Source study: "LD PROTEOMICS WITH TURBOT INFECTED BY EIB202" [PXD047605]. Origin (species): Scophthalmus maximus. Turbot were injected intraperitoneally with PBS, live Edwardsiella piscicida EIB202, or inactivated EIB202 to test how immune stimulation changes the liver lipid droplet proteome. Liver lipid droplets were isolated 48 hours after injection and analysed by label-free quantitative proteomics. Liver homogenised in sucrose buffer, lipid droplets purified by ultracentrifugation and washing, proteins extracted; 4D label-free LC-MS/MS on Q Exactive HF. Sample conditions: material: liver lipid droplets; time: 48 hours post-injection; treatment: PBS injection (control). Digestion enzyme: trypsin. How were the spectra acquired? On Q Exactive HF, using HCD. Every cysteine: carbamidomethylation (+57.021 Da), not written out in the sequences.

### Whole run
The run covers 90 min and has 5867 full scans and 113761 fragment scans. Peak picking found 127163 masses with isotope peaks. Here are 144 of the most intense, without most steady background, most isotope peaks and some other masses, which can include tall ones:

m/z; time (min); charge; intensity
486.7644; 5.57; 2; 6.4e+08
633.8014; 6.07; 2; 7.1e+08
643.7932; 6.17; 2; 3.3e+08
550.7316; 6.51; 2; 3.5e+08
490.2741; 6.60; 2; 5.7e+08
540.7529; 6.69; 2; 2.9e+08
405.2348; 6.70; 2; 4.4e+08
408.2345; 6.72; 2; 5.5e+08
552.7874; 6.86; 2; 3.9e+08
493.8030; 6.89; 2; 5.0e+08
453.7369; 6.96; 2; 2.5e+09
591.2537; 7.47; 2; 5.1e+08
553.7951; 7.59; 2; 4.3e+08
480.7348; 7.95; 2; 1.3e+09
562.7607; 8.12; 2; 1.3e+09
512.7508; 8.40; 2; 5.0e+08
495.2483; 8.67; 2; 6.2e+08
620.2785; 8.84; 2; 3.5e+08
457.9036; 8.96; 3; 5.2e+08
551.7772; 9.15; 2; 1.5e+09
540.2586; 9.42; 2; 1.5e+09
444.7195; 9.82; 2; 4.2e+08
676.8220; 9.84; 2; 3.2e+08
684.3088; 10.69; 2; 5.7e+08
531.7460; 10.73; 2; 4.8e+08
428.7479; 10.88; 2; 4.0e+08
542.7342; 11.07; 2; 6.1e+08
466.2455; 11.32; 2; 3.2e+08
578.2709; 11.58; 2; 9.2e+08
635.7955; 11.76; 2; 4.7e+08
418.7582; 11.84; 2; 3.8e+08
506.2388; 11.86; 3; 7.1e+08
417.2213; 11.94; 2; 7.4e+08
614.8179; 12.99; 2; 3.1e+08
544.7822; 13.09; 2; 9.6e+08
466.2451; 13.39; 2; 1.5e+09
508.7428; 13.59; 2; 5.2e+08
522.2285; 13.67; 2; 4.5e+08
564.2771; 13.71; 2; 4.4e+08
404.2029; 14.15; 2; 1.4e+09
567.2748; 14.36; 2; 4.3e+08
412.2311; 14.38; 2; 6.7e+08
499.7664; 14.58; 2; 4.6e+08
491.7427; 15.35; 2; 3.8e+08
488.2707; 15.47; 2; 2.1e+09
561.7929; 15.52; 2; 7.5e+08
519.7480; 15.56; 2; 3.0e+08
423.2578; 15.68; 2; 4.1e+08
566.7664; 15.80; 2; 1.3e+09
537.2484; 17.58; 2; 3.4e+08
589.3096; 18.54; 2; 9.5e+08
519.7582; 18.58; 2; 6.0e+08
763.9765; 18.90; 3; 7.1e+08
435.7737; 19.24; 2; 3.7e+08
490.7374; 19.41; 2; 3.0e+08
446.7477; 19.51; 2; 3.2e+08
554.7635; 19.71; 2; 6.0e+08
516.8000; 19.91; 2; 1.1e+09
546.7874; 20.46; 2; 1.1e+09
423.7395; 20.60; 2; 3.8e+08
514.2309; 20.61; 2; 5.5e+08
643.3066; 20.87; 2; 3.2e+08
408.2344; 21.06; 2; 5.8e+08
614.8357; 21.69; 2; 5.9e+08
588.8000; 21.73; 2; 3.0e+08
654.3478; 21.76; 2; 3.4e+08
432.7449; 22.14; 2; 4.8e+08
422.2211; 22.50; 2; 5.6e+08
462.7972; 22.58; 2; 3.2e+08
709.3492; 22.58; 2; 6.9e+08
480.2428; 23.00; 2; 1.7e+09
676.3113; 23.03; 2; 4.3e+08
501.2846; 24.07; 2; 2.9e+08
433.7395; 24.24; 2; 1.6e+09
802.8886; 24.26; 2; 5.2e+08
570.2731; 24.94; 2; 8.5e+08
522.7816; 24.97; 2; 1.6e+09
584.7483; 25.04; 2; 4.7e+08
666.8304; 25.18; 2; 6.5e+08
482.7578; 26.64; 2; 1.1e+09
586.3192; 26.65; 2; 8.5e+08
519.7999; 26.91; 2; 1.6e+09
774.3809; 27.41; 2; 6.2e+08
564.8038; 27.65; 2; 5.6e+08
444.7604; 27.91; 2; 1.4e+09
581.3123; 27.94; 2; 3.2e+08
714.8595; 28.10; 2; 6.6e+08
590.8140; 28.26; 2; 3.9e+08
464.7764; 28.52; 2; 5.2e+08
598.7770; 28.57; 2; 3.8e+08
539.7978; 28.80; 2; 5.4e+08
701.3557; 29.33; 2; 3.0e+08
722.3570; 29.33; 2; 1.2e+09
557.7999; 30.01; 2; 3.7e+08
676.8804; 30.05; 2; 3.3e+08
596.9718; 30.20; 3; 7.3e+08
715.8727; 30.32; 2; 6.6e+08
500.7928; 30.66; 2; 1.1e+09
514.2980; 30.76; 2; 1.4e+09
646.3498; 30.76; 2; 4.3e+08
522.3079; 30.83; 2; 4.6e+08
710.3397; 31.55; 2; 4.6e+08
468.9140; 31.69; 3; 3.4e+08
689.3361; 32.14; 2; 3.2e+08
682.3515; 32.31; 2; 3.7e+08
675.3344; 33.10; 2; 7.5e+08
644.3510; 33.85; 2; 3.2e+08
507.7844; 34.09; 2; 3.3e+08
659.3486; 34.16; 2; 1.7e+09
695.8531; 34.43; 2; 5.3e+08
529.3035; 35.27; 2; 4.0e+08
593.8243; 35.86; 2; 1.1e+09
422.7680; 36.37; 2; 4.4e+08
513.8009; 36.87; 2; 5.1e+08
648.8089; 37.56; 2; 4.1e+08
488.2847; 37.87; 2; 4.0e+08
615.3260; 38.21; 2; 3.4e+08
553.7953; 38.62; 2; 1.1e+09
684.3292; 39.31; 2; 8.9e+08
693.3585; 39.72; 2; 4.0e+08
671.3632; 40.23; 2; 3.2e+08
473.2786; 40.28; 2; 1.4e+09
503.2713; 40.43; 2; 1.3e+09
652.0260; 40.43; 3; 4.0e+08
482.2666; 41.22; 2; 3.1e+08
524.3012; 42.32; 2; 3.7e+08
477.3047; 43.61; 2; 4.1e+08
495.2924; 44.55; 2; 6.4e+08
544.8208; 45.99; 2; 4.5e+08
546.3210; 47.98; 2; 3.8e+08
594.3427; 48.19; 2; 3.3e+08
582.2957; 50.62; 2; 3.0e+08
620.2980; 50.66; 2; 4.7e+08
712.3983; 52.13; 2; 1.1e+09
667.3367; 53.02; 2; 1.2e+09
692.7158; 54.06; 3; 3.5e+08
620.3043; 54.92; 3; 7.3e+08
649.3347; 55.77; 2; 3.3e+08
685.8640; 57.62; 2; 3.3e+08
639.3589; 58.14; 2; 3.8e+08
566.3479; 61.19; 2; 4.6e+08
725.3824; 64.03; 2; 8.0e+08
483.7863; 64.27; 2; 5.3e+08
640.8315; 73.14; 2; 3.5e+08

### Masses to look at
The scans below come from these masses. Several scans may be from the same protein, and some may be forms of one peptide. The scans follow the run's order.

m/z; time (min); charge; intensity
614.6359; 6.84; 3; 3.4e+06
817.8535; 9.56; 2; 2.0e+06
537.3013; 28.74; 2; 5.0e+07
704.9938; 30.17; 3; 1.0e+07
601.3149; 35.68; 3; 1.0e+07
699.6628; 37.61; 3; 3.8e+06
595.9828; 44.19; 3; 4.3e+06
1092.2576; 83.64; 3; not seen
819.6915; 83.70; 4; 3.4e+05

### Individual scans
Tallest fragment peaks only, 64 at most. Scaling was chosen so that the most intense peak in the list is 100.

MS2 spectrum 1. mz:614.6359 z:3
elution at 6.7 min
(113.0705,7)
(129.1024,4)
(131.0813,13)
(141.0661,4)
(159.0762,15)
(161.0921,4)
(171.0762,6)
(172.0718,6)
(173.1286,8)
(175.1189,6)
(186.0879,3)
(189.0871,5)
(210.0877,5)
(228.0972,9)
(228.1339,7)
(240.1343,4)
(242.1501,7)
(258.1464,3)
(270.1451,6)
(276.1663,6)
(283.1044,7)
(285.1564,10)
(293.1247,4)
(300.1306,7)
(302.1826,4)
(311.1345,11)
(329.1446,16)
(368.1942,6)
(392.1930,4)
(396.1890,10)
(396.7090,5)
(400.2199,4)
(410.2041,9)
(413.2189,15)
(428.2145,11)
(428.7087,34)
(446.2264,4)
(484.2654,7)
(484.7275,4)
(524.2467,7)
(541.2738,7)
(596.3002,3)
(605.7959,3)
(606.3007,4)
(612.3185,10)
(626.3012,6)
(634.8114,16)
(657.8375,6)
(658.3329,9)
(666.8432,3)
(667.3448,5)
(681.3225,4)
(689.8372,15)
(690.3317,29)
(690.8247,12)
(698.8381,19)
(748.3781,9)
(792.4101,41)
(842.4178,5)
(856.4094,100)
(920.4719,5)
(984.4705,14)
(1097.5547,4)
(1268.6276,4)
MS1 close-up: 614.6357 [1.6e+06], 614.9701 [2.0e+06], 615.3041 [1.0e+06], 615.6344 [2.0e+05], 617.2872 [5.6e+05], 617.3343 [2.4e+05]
Ranked matches:
- GTSTVQGNLQPM(ox)QAHTR	0.99
Source protein: Putative plakophilin-3-like (SMAX5B_003236, A0A2U9BDK6)
Peak annotations:
131.0813	a(2)
141.0661	b(2)-H2O
159.0762	b(2)
161.0921	int TS-CO
171.0762	int TS-H2O
172.0718	int GN
175.1189	y(1)
186.0879	int QG
189.0871	int TS
228.0972	b(3)-H2O
228.1339	int VQ
242.1501	int LQ
276.1663	y(2)
285.1564	int VQG
300.1306	int QGN
329.1446	b(4)-H2O
396.7090	y(7)-CH4SO 2+
413.2189	y(3)
428.2145	b(5)-H2O
428.7087	y(7) 2+
446.2264	b(5)
484.2654	y(4)
606.3007	y(10) 2+
612.3185	y(5)
626.3012	y(11)-NH3 2+
634.8114	y(11) 2+
666.8432	y(12)-CH4SO 2+
667.3448	y(12)-CH4SO 2+ M+1
689.8372	y(12)-H2O 2+
690.3317	y(12)-NH3 2+
698.8381	y(12) 2+
748.3781	y(13) 2+
792.4101	y(7)-CH4SO
842.4178	y(15) 2+
856.4094	y(7)
920.4719	y(8)-CH4SO
984.4705	y(8)
1097.5547	y(9)
1268.6276	y(11)

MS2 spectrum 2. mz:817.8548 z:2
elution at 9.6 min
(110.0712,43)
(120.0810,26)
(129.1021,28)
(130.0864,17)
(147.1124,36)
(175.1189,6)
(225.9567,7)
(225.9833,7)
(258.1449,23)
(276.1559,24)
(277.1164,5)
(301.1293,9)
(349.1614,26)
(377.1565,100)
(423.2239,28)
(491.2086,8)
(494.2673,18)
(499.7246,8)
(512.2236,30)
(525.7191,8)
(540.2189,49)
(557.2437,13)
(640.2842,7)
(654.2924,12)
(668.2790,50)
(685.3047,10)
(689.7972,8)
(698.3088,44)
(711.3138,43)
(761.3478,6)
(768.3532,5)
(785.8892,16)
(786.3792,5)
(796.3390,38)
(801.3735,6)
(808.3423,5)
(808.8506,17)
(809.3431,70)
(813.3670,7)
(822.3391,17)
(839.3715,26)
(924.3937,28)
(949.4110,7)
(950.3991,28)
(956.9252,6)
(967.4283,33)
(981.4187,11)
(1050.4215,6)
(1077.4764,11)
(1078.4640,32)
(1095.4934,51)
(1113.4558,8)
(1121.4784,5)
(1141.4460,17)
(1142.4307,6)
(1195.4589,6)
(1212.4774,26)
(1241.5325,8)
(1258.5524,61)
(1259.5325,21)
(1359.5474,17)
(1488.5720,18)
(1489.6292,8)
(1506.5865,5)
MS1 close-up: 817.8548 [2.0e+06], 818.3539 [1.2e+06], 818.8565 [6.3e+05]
Ranked matches:
- (pyro)-QQHYQQQGCAFEK	0.99
Source protein: Putative plakophilin-3-like (SMAX5B_003236, A0A2U9BDK6)
Peak annotations:
110.0712	Imm-H
120.0810	Imm-F
129.1021	y(1)-H2O
130.0864	y(1)-NH3
147.1124	y(1)
258.1449	y(2)-H2O
276.1559	y(2)
277.1164	int FE
301.1293	int HY
349.1614	a(3)
377.1565	b(3)
423.2239	y(3)
491.2086	b(8) 2+
494.2673	y(4)
512.2236	a(4)
540.2189	b(4)
557.2437	int QHYQ
640.2842	a(5)
654.2924	y(5)
668.2790	b(5)
689.7972	y(11)-NH3 2+
698.3088	y(11) 2+
711.3138	y(6)
796.3390	b(6)
808.8506	precursor-H2O 2+
809.3431	precursor-NH3 2+
822.3391	y(7)-NH3
839.3715	y(7)
924.3937	b(7)
949.4110	y(8)-H2O
950.3991	y(8)-NH3
967.4283	y(8)
981.4187	b(8)
1077.4764	y(9)-H2O
1078.4640	y(9)-NH3
1095.4934	y(9)
1113.4558	a(9)
1141.4460	b(9)
1195.4589	b(10)-NH3
1212.4774	b(10)
1241.5325	y(10)-NH3
1258.5524	y(10)
1359.5474	b(11)

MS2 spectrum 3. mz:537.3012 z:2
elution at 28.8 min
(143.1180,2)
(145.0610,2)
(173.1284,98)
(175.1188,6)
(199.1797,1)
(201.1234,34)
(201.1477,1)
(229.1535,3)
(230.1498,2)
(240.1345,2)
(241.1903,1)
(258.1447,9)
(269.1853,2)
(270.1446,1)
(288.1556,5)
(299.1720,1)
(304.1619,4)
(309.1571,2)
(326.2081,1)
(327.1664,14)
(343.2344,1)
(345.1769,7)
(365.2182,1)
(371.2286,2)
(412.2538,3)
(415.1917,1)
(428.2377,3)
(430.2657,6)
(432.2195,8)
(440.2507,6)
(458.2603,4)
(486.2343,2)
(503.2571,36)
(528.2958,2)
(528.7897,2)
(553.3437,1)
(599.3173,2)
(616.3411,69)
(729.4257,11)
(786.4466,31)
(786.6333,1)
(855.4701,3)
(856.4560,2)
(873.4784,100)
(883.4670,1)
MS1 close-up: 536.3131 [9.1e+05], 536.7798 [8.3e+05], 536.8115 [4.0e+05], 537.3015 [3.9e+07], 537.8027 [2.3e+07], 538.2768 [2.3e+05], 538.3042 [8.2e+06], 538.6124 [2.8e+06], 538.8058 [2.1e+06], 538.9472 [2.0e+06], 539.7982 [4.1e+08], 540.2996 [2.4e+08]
Ranked matches:
- SLSGILAQER	0.99
Source protein: Putative plakophilin-3-like (SMAX5B_003236, A0A2U9BDK6)
Peak annotations:
145.0610	int SG
173.1284	a(2)
175.1188	y(1)
201.1234	b(2)
240.1345	int LSG-H2O
258.1447	int LSG
270.1446	b(3)-H2O
288.1556	b(3)
304.1619	y(2)
327.1664	b(4)-H2O
345.1769	b(4)
365.2182	y(6) 2+
371.2286	int LSGI
415.1917	y(3)-NH3
428.2377	y(8)-H2O 2+
430.2657	a(5)
432.2195	y(3)
440.2507	b(5)-H2O
458.2603	b(5)
486.2343	y(4)-NH3
503.2571	y(4)
528.2958	precursor-H2O 2+
528.7897	precursor-NH3 2+
599.3173	y(5)-NH3
616.3411	y(5)
729.4257	y(6)
786.4466	y(7)
855.4701	y(8)-H2O
856.4560	y(8)-NH3
873.4784	y(8)

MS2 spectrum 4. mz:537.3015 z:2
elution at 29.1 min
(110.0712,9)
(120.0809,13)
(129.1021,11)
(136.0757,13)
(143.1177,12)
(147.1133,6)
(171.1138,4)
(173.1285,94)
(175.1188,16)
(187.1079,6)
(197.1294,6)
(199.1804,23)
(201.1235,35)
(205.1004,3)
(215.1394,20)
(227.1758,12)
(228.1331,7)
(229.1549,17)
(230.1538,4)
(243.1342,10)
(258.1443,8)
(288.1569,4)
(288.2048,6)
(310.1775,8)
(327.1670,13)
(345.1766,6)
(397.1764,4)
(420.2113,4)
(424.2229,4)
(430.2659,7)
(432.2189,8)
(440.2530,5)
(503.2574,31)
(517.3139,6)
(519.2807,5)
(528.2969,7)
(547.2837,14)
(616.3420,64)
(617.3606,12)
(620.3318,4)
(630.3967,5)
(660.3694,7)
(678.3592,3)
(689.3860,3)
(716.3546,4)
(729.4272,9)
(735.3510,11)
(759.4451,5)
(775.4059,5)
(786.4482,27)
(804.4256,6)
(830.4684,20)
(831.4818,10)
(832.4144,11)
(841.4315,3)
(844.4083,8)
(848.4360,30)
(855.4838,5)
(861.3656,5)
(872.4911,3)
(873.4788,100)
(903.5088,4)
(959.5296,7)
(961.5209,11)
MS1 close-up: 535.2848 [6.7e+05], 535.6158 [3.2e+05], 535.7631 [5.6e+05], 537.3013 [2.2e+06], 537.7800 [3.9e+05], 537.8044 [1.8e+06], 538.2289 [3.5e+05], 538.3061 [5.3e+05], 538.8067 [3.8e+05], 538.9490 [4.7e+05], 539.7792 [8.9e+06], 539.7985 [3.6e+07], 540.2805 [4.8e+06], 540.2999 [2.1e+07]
Same precursor as scan 3 and at about the same time. The peaks in common include that scan's b(4), y(1), y(3), y(4), y(5), y(6), y(7) and y(8).
Ranked matches:
- SLSGILAQER	0.99
Source protein: Putative plakophilin-3-like (SMAX5B_003236, A0A2U9BDK6)
Peak annotations:
143.1177	int GI-CO
171.1138	int GI
173.1285	a(2)
175.1188	y(1)
199.1804	int IL-CO
201.1235	b(2)
227.1758	int IL
258.1443	int LSG
288.1569	b(3)
327.1670	b(4)-H2O
345.1766	b(4)
432.2189	y(3)
440.2530	b(5)-H2O
503.2574	y(4)
528.2969	precursor-H2O 2+
616.3420	y(5)
729.4272	y(6)
786.4482	y(7)
873.4788	y(8)

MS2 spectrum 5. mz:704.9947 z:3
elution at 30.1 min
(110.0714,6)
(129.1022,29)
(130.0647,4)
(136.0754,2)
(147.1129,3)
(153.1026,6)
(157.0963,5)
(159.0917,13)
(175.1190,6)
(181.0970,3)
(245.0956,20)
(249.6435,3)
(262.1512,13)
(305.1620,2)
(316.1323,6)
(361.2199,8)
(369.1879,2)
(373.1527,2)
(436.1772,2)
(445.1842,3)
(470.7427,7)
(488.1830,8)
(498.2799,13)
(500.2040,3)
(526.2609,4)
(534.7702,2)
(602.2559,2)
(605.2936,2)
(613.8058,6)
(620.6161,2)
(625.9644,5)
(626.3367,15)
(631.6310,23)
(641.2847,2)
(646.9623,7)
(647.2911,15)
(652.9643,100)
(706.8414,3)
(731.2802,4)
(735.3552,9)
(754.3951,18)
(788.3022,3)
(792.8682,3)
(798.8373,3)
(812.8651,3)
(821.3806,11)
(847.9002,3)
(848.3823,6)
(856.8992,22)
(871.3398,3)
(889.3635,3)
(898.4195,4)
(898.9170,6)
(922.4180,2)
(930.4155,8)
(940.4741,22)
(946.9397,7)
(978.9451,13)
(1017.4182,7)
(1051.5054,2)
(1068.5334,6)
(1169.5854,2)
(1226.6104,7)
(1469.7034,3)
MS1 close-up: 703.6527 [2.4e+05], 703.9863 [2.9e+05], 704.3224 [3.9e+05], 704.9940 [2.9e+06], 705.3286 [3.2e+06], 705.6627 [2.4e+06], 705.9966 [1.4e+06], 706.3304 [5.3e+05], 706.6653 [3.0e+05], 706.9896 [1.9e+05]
Ranked matches:
- GVPM(ox)AGDGWGTQWQQHVSR	0.99
Source protein: Putative plakophilin-3-like (SMAX5B_003236, A0A2U9BDK6)
Peak annotations:
110.0714	Imm-H
129.1022	a(2)
157.0963	b(2)
159.0917	Imm-W
175.1190	y(1)
245.0956	int PM(ox)
249.6435	y(4) 2+
262.1512	y(2)
305.1620	y(5)-NH3 2+
316.1323	int PM(ox)A
361.2199	y(3)
369.1879	y(6)-NH3 2+
373.1527	int PM(ox)AG
470.7427	y(7) 2+
488.1830	int PM(ox)AGD
498.2799	y(4)
526.2609	y(8)-NH3 2+
534.7702	y(8) 2+
605.2936	y(10)-NH3 2+
613.8058	y(10) 2+
620.6161	y(16) 3+
626.3367	y(5)
652.9643	y(17) 3+
706.8414	y(11) 2+
735.3552	y(12) 2+
754.3951	y(6)
792.8682	y(13) 2+
812.8651	y(14)-NH3 2+
821.3806	y(14) 2+
847.9002	y(15)-H2O 2+
848.3823	y(15)-NH3 2+
856.8992	y(15) 2+
898.4195	y(16)-CH4SO 2+
898.9170	y(16)-CH4SO 2+ M+1
930.4155	y(16) 2+
940.4741	y(7)
946.9397	y(17)-CH4SO 2+
978.9451	y(17) 2+
1051.5054	y(8)-NH3
1068.5334	y(8)
1169.5854	y(9)
1226.6104	y(10)
1469.7034	y(12)

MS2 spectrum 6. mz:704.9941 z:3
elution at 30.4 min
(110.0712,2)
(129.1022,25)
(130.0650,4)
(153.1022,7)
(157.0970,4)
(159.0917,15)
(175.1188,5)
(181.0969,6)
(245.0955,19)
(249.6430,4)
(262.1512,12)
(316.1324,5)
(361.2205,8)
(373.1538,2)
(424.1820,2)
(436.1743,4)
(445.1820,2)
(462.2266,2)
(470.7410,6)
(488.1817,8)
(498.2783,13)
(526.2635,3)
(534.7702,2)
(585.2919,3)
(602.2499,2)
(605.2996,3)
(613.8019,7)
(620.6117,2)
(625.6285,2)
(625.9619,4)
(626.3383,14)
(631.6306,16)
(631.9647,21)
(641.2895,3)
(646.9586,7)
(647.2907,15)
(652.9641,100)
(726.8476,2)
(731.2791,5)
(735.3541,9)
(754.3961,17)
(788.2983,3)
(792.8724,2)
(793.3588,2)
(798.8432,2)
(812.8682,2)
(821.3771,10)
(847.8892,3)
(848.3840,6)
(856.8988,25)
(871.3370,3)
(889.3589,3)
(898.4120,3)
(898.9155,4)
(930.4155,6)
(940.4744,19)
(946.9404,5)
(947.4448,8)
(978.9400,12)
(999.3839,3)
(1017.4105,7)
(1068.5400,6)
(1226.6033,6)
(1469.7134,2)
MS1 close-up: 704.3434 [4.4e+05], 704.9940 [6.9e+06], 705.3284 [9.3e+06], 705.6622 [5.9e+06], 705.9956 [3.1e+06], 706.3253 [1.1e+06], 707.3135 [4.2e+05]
Same precursor as scan 5 and at about the same time. Recurring here: that scan's y(12) 2+, y(13) 2+, y(14) 2+, y(15) 2+, y(16) 2+, y(16) 3+, y(17) 2+ and y(17) 3+.
Ranked matches:
- GVPM(ox)AGDGWGTQWQQHVSR	0.99
Source protein: Putative plakophilin-3-like (SMAX5B_003236, A0A2U9BDK6)
Peak annotations:
110.0712	Imm-H
129.1022	a(2)
157.0970	b(2)
159.0917	Imm-W
175.1188	y(1)
245.0955	int PM(ox)
249.6430	y(4) 2+
262.1512	y(2)
316.1324	int PM(ox)A
361.2205	y(3)
373.1538	int PM(ox)AG
462.2266	y(7)-NH3 2+
470.7410	y(7) 2+
488.1817	int PM(ox)AGD
498.2783	y(4)
534.7702	y(8) 2+
585.2919	y(9) 2+
613.8019	y(10) 2+
620.6117	y(16) 3+
626.3383	y(5)
652.9641	y(17) 3+
726.8476	y(12)-NH3 2+
735.3541	y(12) 2+
754.3961	y(6)
792.8724	y(13) 2+
812.8682	y(14)-NH3 2+
821.3771	y(14) 2+
847.8892	y(15)-H2O 2+
848.3840	y(15)-NH3 2+
856.8988	y(15) 2+
898.4120	y(16)-CH4SO 2+
898.9155	y(16)-CH4SO 2+ M+1
930.4155	y(16) 2+
940.4744	y(7)
946.9404	y(17)-CH4SO 2+
947.4448	y(17)-CH4SO 2+ M+1
978.9400	y(17) 2+
1068.5400	y(8)
1226.6033	y(10)
1469.7134	y(12)

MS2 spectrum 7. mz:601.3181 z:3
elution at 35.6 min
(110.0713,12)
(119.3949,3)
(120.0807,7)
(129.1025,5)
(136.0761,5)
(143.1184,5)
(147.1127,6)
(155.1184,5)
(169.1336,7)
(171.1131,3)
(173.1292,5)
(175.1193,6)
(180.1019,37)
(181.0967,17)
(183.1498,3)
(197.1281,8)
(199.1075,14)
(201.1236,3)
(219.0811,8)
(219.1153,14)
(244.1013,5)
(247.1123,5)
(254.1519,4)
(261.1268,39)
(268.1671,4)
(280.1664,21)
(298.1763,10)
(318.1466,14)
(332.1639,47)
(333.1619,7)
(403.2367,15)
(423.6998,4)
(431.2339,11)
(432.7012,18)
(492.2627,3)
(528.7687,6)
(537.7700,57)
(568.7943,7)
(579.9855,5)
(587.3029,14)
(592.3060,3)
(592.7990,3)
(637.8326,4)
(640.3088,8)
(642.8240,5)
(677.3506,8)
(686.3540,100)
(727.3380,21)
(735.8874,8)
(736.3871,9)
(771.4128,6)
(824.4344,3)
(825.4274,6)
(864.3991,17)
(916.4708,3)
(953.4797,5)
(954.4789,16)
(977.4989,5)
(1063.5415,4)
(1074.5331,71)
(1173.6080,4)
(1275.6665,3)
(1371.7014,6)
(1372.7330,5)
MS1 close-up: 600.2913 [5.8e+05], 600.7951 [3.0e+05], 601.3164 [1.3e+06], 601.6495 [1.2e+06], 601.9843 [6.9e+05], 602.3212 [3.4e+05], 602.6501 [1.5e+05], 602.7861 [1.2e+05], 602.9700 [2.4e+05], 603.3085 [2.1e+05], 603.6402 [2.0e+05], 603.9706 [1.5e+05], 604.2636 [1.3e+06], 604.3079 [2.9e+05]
Ranked matches:
- IM(ox)AVPTVPLHSSGFSSR	0.90
Source protein: Putative plakophilin-3-like (SMAX5B_003236, A0A2U9BDK6)
Peak annotations:
110.0713	Imm-H
120.0807	Imm-F
143.1184	int AV-CO
171.1131	int AV
173.1292	int TV-CO
175.1193	y(1)
181.0967	int PT-H2O
197.1281	b(2)-CH4SO
199.1075	int PT
201.1236	int TV
219.0811	int M(ox)A
261.1268	b(2)
268.1671	b(3)-CH4SO
280.1664	int VPT-H2O
298.1763	int VPT
318.1466	int M(ox)AV
332.1639	b(3)
403.2367	a(4)
423.6998	y(8)-H2O 2+
431.2339	b(4)
432.7012	y(8) 2+
528.7687	y(10)-H2O 2+
537.7700	y(10) 2+
579.9855	precursor-CH4SO 3+
587.3029	y(11) 2+
637.8326	y(12) 2+
640.3088	y(6)
677.3506	y(13)-H2O 2+
686.3540	y(13) 2+
727.3380	y(7)
735.8874	y(14) 2+
736.3871	y(14) 2+ M+1
771.4128	y(15) 2+
864.3991	y(8)
1074.5331	y(10)
1173.6080	y(11)
1371.7014	y(13)

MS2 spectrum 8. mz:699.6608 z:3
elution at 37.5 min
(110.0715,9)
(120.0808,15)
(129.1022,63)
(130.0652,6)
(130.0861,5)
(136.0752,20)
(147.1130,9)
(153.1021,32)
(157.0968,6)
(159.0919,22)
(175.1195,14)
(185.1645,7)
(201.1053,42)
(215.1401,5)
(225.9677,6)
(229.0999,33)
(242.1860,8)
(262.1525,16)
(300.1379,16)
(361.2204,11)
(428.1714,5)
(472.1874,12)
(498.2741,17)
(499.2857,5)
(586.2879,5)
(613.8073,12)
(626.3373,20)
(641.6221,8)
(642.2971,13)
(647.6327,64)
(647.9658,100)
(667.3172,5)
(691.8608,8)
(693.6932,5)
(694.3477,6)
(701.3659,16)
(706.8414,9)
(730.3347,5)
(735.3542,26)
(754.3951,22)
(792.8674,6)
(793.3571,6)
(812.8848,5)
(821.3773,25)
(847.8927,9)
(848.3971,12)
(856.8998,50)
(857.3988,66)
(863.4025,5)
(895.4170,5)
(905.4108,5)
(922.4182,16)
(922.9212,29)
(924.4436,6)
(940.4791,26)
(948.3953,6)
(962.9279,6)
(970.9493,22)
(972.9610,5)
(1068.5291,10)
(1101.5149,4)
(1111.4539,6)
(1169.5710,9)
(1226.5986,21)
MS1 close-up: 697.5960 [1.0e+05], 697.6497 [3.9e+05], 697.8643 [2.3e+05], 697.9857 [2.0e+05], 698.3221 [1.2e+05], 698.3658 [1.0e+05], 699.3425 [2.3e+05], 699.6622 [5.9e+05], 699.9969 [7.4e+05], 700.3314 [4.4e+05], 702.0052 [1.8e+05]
Compared with scan 6, the neutral mass is about 16.00 Da lighter. Shared peaks include scan 6's y(7), y(8), y(10), y(10) 2+, y(12) 2+, y(13) 2+, y(14) 2+ and y(15) 2+. Moved by the same mass, divided by the ion's charge: that scan's y(16) 2+ to 922.4182, y(17) 2+ to 970.9493, y(17) 3+ to 647.6327.
Ranked matches:
- GVPMAGDGWGTQWQQHVSR	0.99
Source protein: Putative plakophilin-3-like (SMAX5B_003236, A0A2U9BDK6)
Peak annotations:
110.0715	Imm-H
129.1022	a(2)
157.0968	b(2)
159.0919	Imm-W
175.1195	y(1)
201.1053	int PM-CO
229.0999	int PM
262.1525	y(2)
300.1379	int PMA
361.2204	y(3)
472.1874	int PMAGD
498.2741	y(4)
613.8073	y(10) 2+
626.3373	y(5)
647.6327	y(17) 3+
647.9658	y(17) 3+ M+1
706.8414	y(11) 2+
735.3542	y(12) 2+
754.3951	y(6)
792.8674	y(13) 2+
821.3773	y(14) 2+
847.8927	y(15)-H2O 2+
848.3971	y(15)-NH3 2+
856.8998	y(15) 2+
857.3988	y(15) 2+ M+1
922.4182	y(16) 2+
922.9212	y(16) 2+ M+1
940.4791	y(7)
970.9493	y(17) 2+
1068.5291	y(8)
1169.5710	y(9)
1226.5986	y(10)

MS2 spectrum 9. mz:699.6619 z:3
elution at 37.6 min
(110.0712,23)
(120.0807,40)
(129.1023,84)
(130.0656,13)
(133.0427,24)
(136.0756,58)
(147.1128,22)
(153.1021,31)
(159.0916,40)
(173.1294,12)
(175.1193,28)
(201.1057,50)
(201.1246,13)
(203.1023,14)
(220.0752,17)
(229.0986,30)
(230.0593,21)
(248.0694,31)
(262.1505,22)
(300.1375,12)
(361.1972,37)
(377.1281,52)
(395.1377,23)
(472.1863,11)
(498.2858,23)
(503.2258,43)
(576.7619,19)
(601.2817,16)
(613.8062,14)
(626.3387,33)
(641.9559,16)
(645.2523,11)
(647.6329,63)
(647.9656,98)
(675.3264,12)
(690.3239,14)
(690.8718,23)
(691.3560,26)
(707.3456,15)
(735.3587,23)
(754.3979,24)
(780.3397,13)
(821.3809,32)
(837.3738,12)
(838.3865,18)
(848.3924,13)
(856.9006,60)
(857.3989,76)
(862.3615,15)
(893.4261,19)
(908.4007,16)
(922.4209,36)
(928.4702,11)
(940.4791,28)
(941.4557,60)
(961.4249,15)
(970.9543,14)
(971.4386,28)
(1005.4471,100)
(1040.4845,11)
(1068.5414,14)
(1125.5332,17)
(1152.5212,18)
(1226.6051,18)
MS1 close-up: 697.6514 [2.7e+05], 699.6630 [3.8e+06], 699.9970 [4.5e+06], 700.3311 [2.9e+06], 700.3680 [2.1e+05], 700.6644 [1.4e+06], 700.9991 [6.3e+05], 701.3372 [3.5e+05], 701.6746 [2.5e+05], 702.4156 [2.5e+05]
Same precursor as scan 8 and at about the same time. Shared peaks include that scan's y(10), y(10) 2+, y(12) 2+, y(14) 2+, y(15) 2+, y(16) 2+, y(17) 2+ and y(17) 3+.
Ranked matches:
- GVPMAGDGWGTQWQQHVSR	0.99
Source protein: Putative plakophilin-3-like (SMAX5B_003236, A0A2U9BDK6)
Peak annotations:
110.0712	Imm-H
129.1023	a(2)
159.0916	Imm-W
175.1193	y(1)
262.1505	y(2)
300.1375	int PMA
472.1863	int PMAGD
613.8062	y(10) 2+
626.3387	y(5)
647.6329	y(17) 3+
647.9656	y(17) 3+ M+1
735.3587	y(12) 2+
754.3979	y(6)
821.3809	y(14) 2+
848.3924	y(15)-NH3 2+
856.9006	y(15) 2+
857.3989	y(15) 2+ M+1
922.4209	y(16) 2+
940.4791	y(7)
970.9543	y(17) 2+
1068.5414	y(8)
1226.6051	y(10)

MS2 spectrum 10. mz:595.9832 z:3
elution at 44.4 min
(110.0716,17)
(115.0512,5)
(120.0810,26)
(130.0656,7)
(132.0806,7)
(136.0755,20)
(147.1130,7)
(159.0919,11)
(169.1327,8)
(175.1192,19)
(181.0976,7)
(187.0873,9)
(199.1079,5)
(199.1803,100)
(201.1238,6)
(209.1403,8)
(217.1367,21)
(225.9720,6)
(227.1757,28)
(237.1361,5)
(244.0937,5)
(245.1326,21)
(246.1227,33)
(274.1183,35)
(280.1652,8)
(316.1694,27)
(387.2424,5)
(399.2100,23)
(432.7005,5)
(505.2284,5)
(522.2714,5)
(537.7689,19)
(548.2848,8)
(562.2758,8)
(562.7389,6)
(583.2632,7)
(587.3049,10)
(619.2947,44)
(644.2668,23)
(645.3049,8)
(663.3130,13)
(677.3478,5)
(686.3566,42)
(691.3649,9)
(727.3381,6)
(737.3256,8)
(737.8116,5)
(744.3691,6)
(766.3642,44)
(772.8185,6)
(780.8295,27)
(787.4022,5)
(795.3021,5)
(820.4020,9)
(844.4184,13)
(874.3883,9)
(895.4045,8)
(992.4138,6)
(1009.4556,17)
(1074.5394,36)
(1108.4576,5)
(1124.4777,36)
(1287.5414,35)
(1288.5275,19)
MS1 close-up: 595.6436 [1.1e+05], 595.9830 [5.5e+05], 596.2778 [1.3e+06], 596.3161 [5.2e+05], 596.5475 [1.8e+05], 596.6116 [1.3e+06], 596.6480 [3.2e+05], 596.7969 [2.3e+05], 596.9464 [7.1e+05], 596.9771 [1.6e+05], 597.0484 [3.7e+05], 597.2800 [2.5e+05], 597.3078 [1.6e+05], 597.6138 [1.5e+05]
Against scan 7, this peptide measures about 16.00 Da lighter. Recurring here: that scan's y(1), y(7), y(8) 2+, y(10), y(10) 2+, y(11) 2+ and y(13) 2+.
Ranked matches:
- IMAVPTVPLHSSGFSSR	0.99
Source protein: Putative plakophilin-3-like (SMAX5B_003236, A0A2U9BDK6)
Peak annotations:
110.0716	Imm-H
120.0810	Imm-F
175.1192	y(1)
217.1367	a(2)
245.1326	b(2)
316.1694	b(3)
432.7005	y(8) 2+
522.2714	int PLHSS
537.7689	y(10) 2+
587.3049	y(11) 2+
677.3478	y(13)-H2O 2+
686.3566	y(13) 2+
727.3381	y(7)
1074.5394	y(10)
Probably co-isolated: LISWYDNEFGYSHR (3+), giving b(2) 227.1757, y(3) 399.2100, y(4) 562.2758, y(5) 619.2947, y(6) 766.3642, y(7) 895.4045, y(8) 1009.4556, y(9) 1124.4777, y(10) 1287.5414

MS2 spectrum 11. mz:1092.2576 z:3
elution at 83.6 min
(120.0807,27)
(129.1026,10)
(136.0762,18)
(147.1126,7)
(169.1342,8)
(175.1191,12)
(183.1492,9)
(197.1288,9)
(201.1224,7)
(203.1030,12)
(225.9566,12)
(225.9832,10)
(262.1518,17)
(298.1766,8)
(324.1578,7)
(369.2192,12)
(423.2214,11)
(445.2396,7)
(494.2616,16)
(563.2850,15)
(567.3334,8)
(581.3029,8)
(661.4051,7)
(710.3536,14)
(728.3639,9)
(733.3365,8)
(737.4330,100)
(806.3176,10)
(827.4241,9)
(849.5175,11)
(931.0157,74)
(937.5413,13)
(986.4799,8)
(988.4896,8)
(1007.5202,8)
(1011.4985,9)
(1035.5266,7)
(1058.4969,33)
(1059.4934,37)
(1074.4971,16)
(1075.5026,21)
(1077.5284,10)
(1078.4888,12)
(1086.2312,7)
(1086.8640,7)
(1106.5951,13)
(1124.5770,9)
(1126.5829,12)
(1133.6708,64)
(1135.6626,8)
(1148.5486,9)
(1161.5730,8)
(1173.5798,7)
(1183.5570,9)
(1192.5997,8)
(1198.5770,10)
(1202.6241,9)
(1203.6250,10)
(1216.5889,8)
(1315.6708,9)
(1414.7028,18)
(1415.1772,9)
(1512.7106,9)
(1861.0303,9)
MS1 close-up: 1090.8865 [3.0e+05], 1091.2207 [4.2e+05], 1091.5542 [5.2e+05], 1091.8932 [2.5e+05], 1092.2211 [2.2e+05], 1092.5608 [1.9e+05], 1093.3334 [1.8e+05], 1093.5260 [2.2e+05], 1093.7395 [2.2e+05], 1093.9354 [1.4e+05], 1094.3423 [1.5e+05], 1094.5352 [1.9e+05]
Ranked matches:
- SLCQADMPLTVVVPPEVASFPVTVPPPGTLR	0.90
Source protein: Putative plakophilin-3-like (SMAX5B_003236, A0A2U9BDK6)
Peak annotations:
120.0807	Imm-F
169.1342	int VP-CO
175.1191	y(1)
197.1288	int VP
201.1224	b(2)
298.1766	int PVT
324.1578	int PPE
369.2192	y(7) 2+
423.2214	int VPPE
494.2616	int PPEVA
567.3334	y(11) 2+
737.4330	y(7)
806.3176	b(7)
931.0157	y(18) 2+
937.5413	y(9)
1086.2312	precursor-H2O 3+
1133.6708	y(11)
1198.5770	b(11)-H2O
1216.5889	b(11)
1414.7028	b(13)
1861.0303	y(18)

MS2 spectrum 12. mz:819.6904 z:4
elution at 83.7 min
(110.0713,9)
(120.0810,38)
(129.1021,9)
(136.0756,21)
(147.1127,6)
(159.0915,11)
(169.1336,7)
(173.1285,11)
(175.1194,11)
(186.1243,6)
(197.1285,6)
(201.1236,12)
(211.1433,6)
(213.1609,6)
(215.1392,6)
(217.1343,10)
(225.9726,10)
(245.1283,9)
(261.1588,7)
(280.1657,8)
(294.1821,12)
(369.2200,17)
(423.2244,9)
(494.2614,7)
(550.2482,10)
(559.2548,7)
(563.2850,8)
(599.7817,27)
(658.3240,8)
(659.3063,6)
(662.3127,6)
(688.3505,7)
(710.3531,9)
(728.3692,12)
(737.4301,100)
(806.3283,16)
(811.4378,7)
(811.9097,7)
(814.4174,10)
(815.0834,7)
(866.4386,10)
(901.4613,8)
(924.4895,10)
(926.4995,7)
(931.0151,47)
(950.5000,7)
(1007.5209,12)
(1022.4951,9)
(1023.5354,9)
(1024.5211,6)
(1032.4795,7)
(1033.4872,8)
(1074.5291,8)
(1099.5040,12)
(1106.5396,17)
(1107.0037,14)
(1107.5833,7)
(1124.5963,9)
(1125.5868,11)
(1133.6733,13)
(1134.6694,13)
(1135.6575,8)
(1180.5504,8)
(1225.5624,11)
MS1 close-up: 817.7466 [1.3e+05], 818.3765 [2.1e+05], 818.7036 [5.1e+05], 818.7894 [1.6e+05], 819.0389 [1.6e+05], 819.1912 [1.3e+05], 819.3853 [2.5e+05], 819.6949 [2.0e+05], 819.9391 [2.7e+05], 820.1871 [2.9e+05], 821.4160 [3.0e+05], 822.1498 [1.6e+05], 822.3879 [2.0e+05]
Ranked matches:
- SLCQADMPLTVVVPPEVASFPVTVPPPGTLR via the M+1 peak	0.60
Source protein: Putative plakophilin-3-like (SMAX5B_003236, A0A2U9BDK6), if the peptide is right
Peak annotations:
120.0810	Imm-F
173.1285	a(2)
175.1194	y(1)
186.1243	y(3)-H2O 2+
201.1236	b(2)
294.1821	int VPP
369.2200	y(7) 2+
423.2244	int VPPE
494.2614	int PPEVA
737.4301	y(7)
806.3283	b(7)
931.0151	y(18) 2+
1099.5040	b(10)-H2O
1133.6733	y(11)
1134.6694	y(11) M+1

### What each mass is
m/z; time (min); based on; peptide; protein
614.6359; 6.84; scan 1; GTSTVQGNLQPM(ox)QAHTR; Putative plakophilin-3-like (A0A2U9BDK6)
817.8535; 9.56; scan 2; (pyro)-QQHYQQQGCAFEK; Putative plakophilin-3-like (A0A2U9BDK6)
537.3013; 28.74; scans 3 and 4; SLSGILAQER; Putative plakophilin-3-like (A0A2U9BDK6)
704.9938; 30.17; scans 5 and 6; GVPM(ox)AGDGWGTQWQQHVSR; Putative plakophilin-3-like (A0A2U9BDK6)
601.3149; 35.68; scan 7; IM(ox)AVPTVPLHSSGFSSR; Putative plakophilin-3-like (A0A2U9BDK6)
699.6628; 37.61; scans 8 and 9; GVPMAGDGWGTQWQQHVSR; Putative plakophilin-3-like (A0A2U9BDK6)
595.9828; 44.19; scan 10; IMAVPTVPLHSSGFSSR; Putative plakophilin-3-like (A0A2U9BDK6)
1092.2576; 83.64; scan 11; SLCQADMPLTVVVPPEVASFPVTVPPPGTLR; Putative plakophilin-3-like (A0A2U9BDK6)
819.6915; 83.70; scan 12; SLCQADMPLTVVVPPEVASFPVTVPPPGTLR via the M+1 peak (uncertain); Putative plakophilin-3-like (A0A2U9BDK6), if the peptide is right

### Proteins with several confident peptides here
- Scans 1, 2, 3, 4, 5, 6, 7, 8, 9, 10 and 11: 6 peptides of Putative plakophilin-3-like (SMAX5B_003236, A0A2U9BDK6). These scans cover residues 96-112, 125-141, 147-177, 179-188, 216-228 and 237-255 of its 775 residues. Scan 12 may belong here too.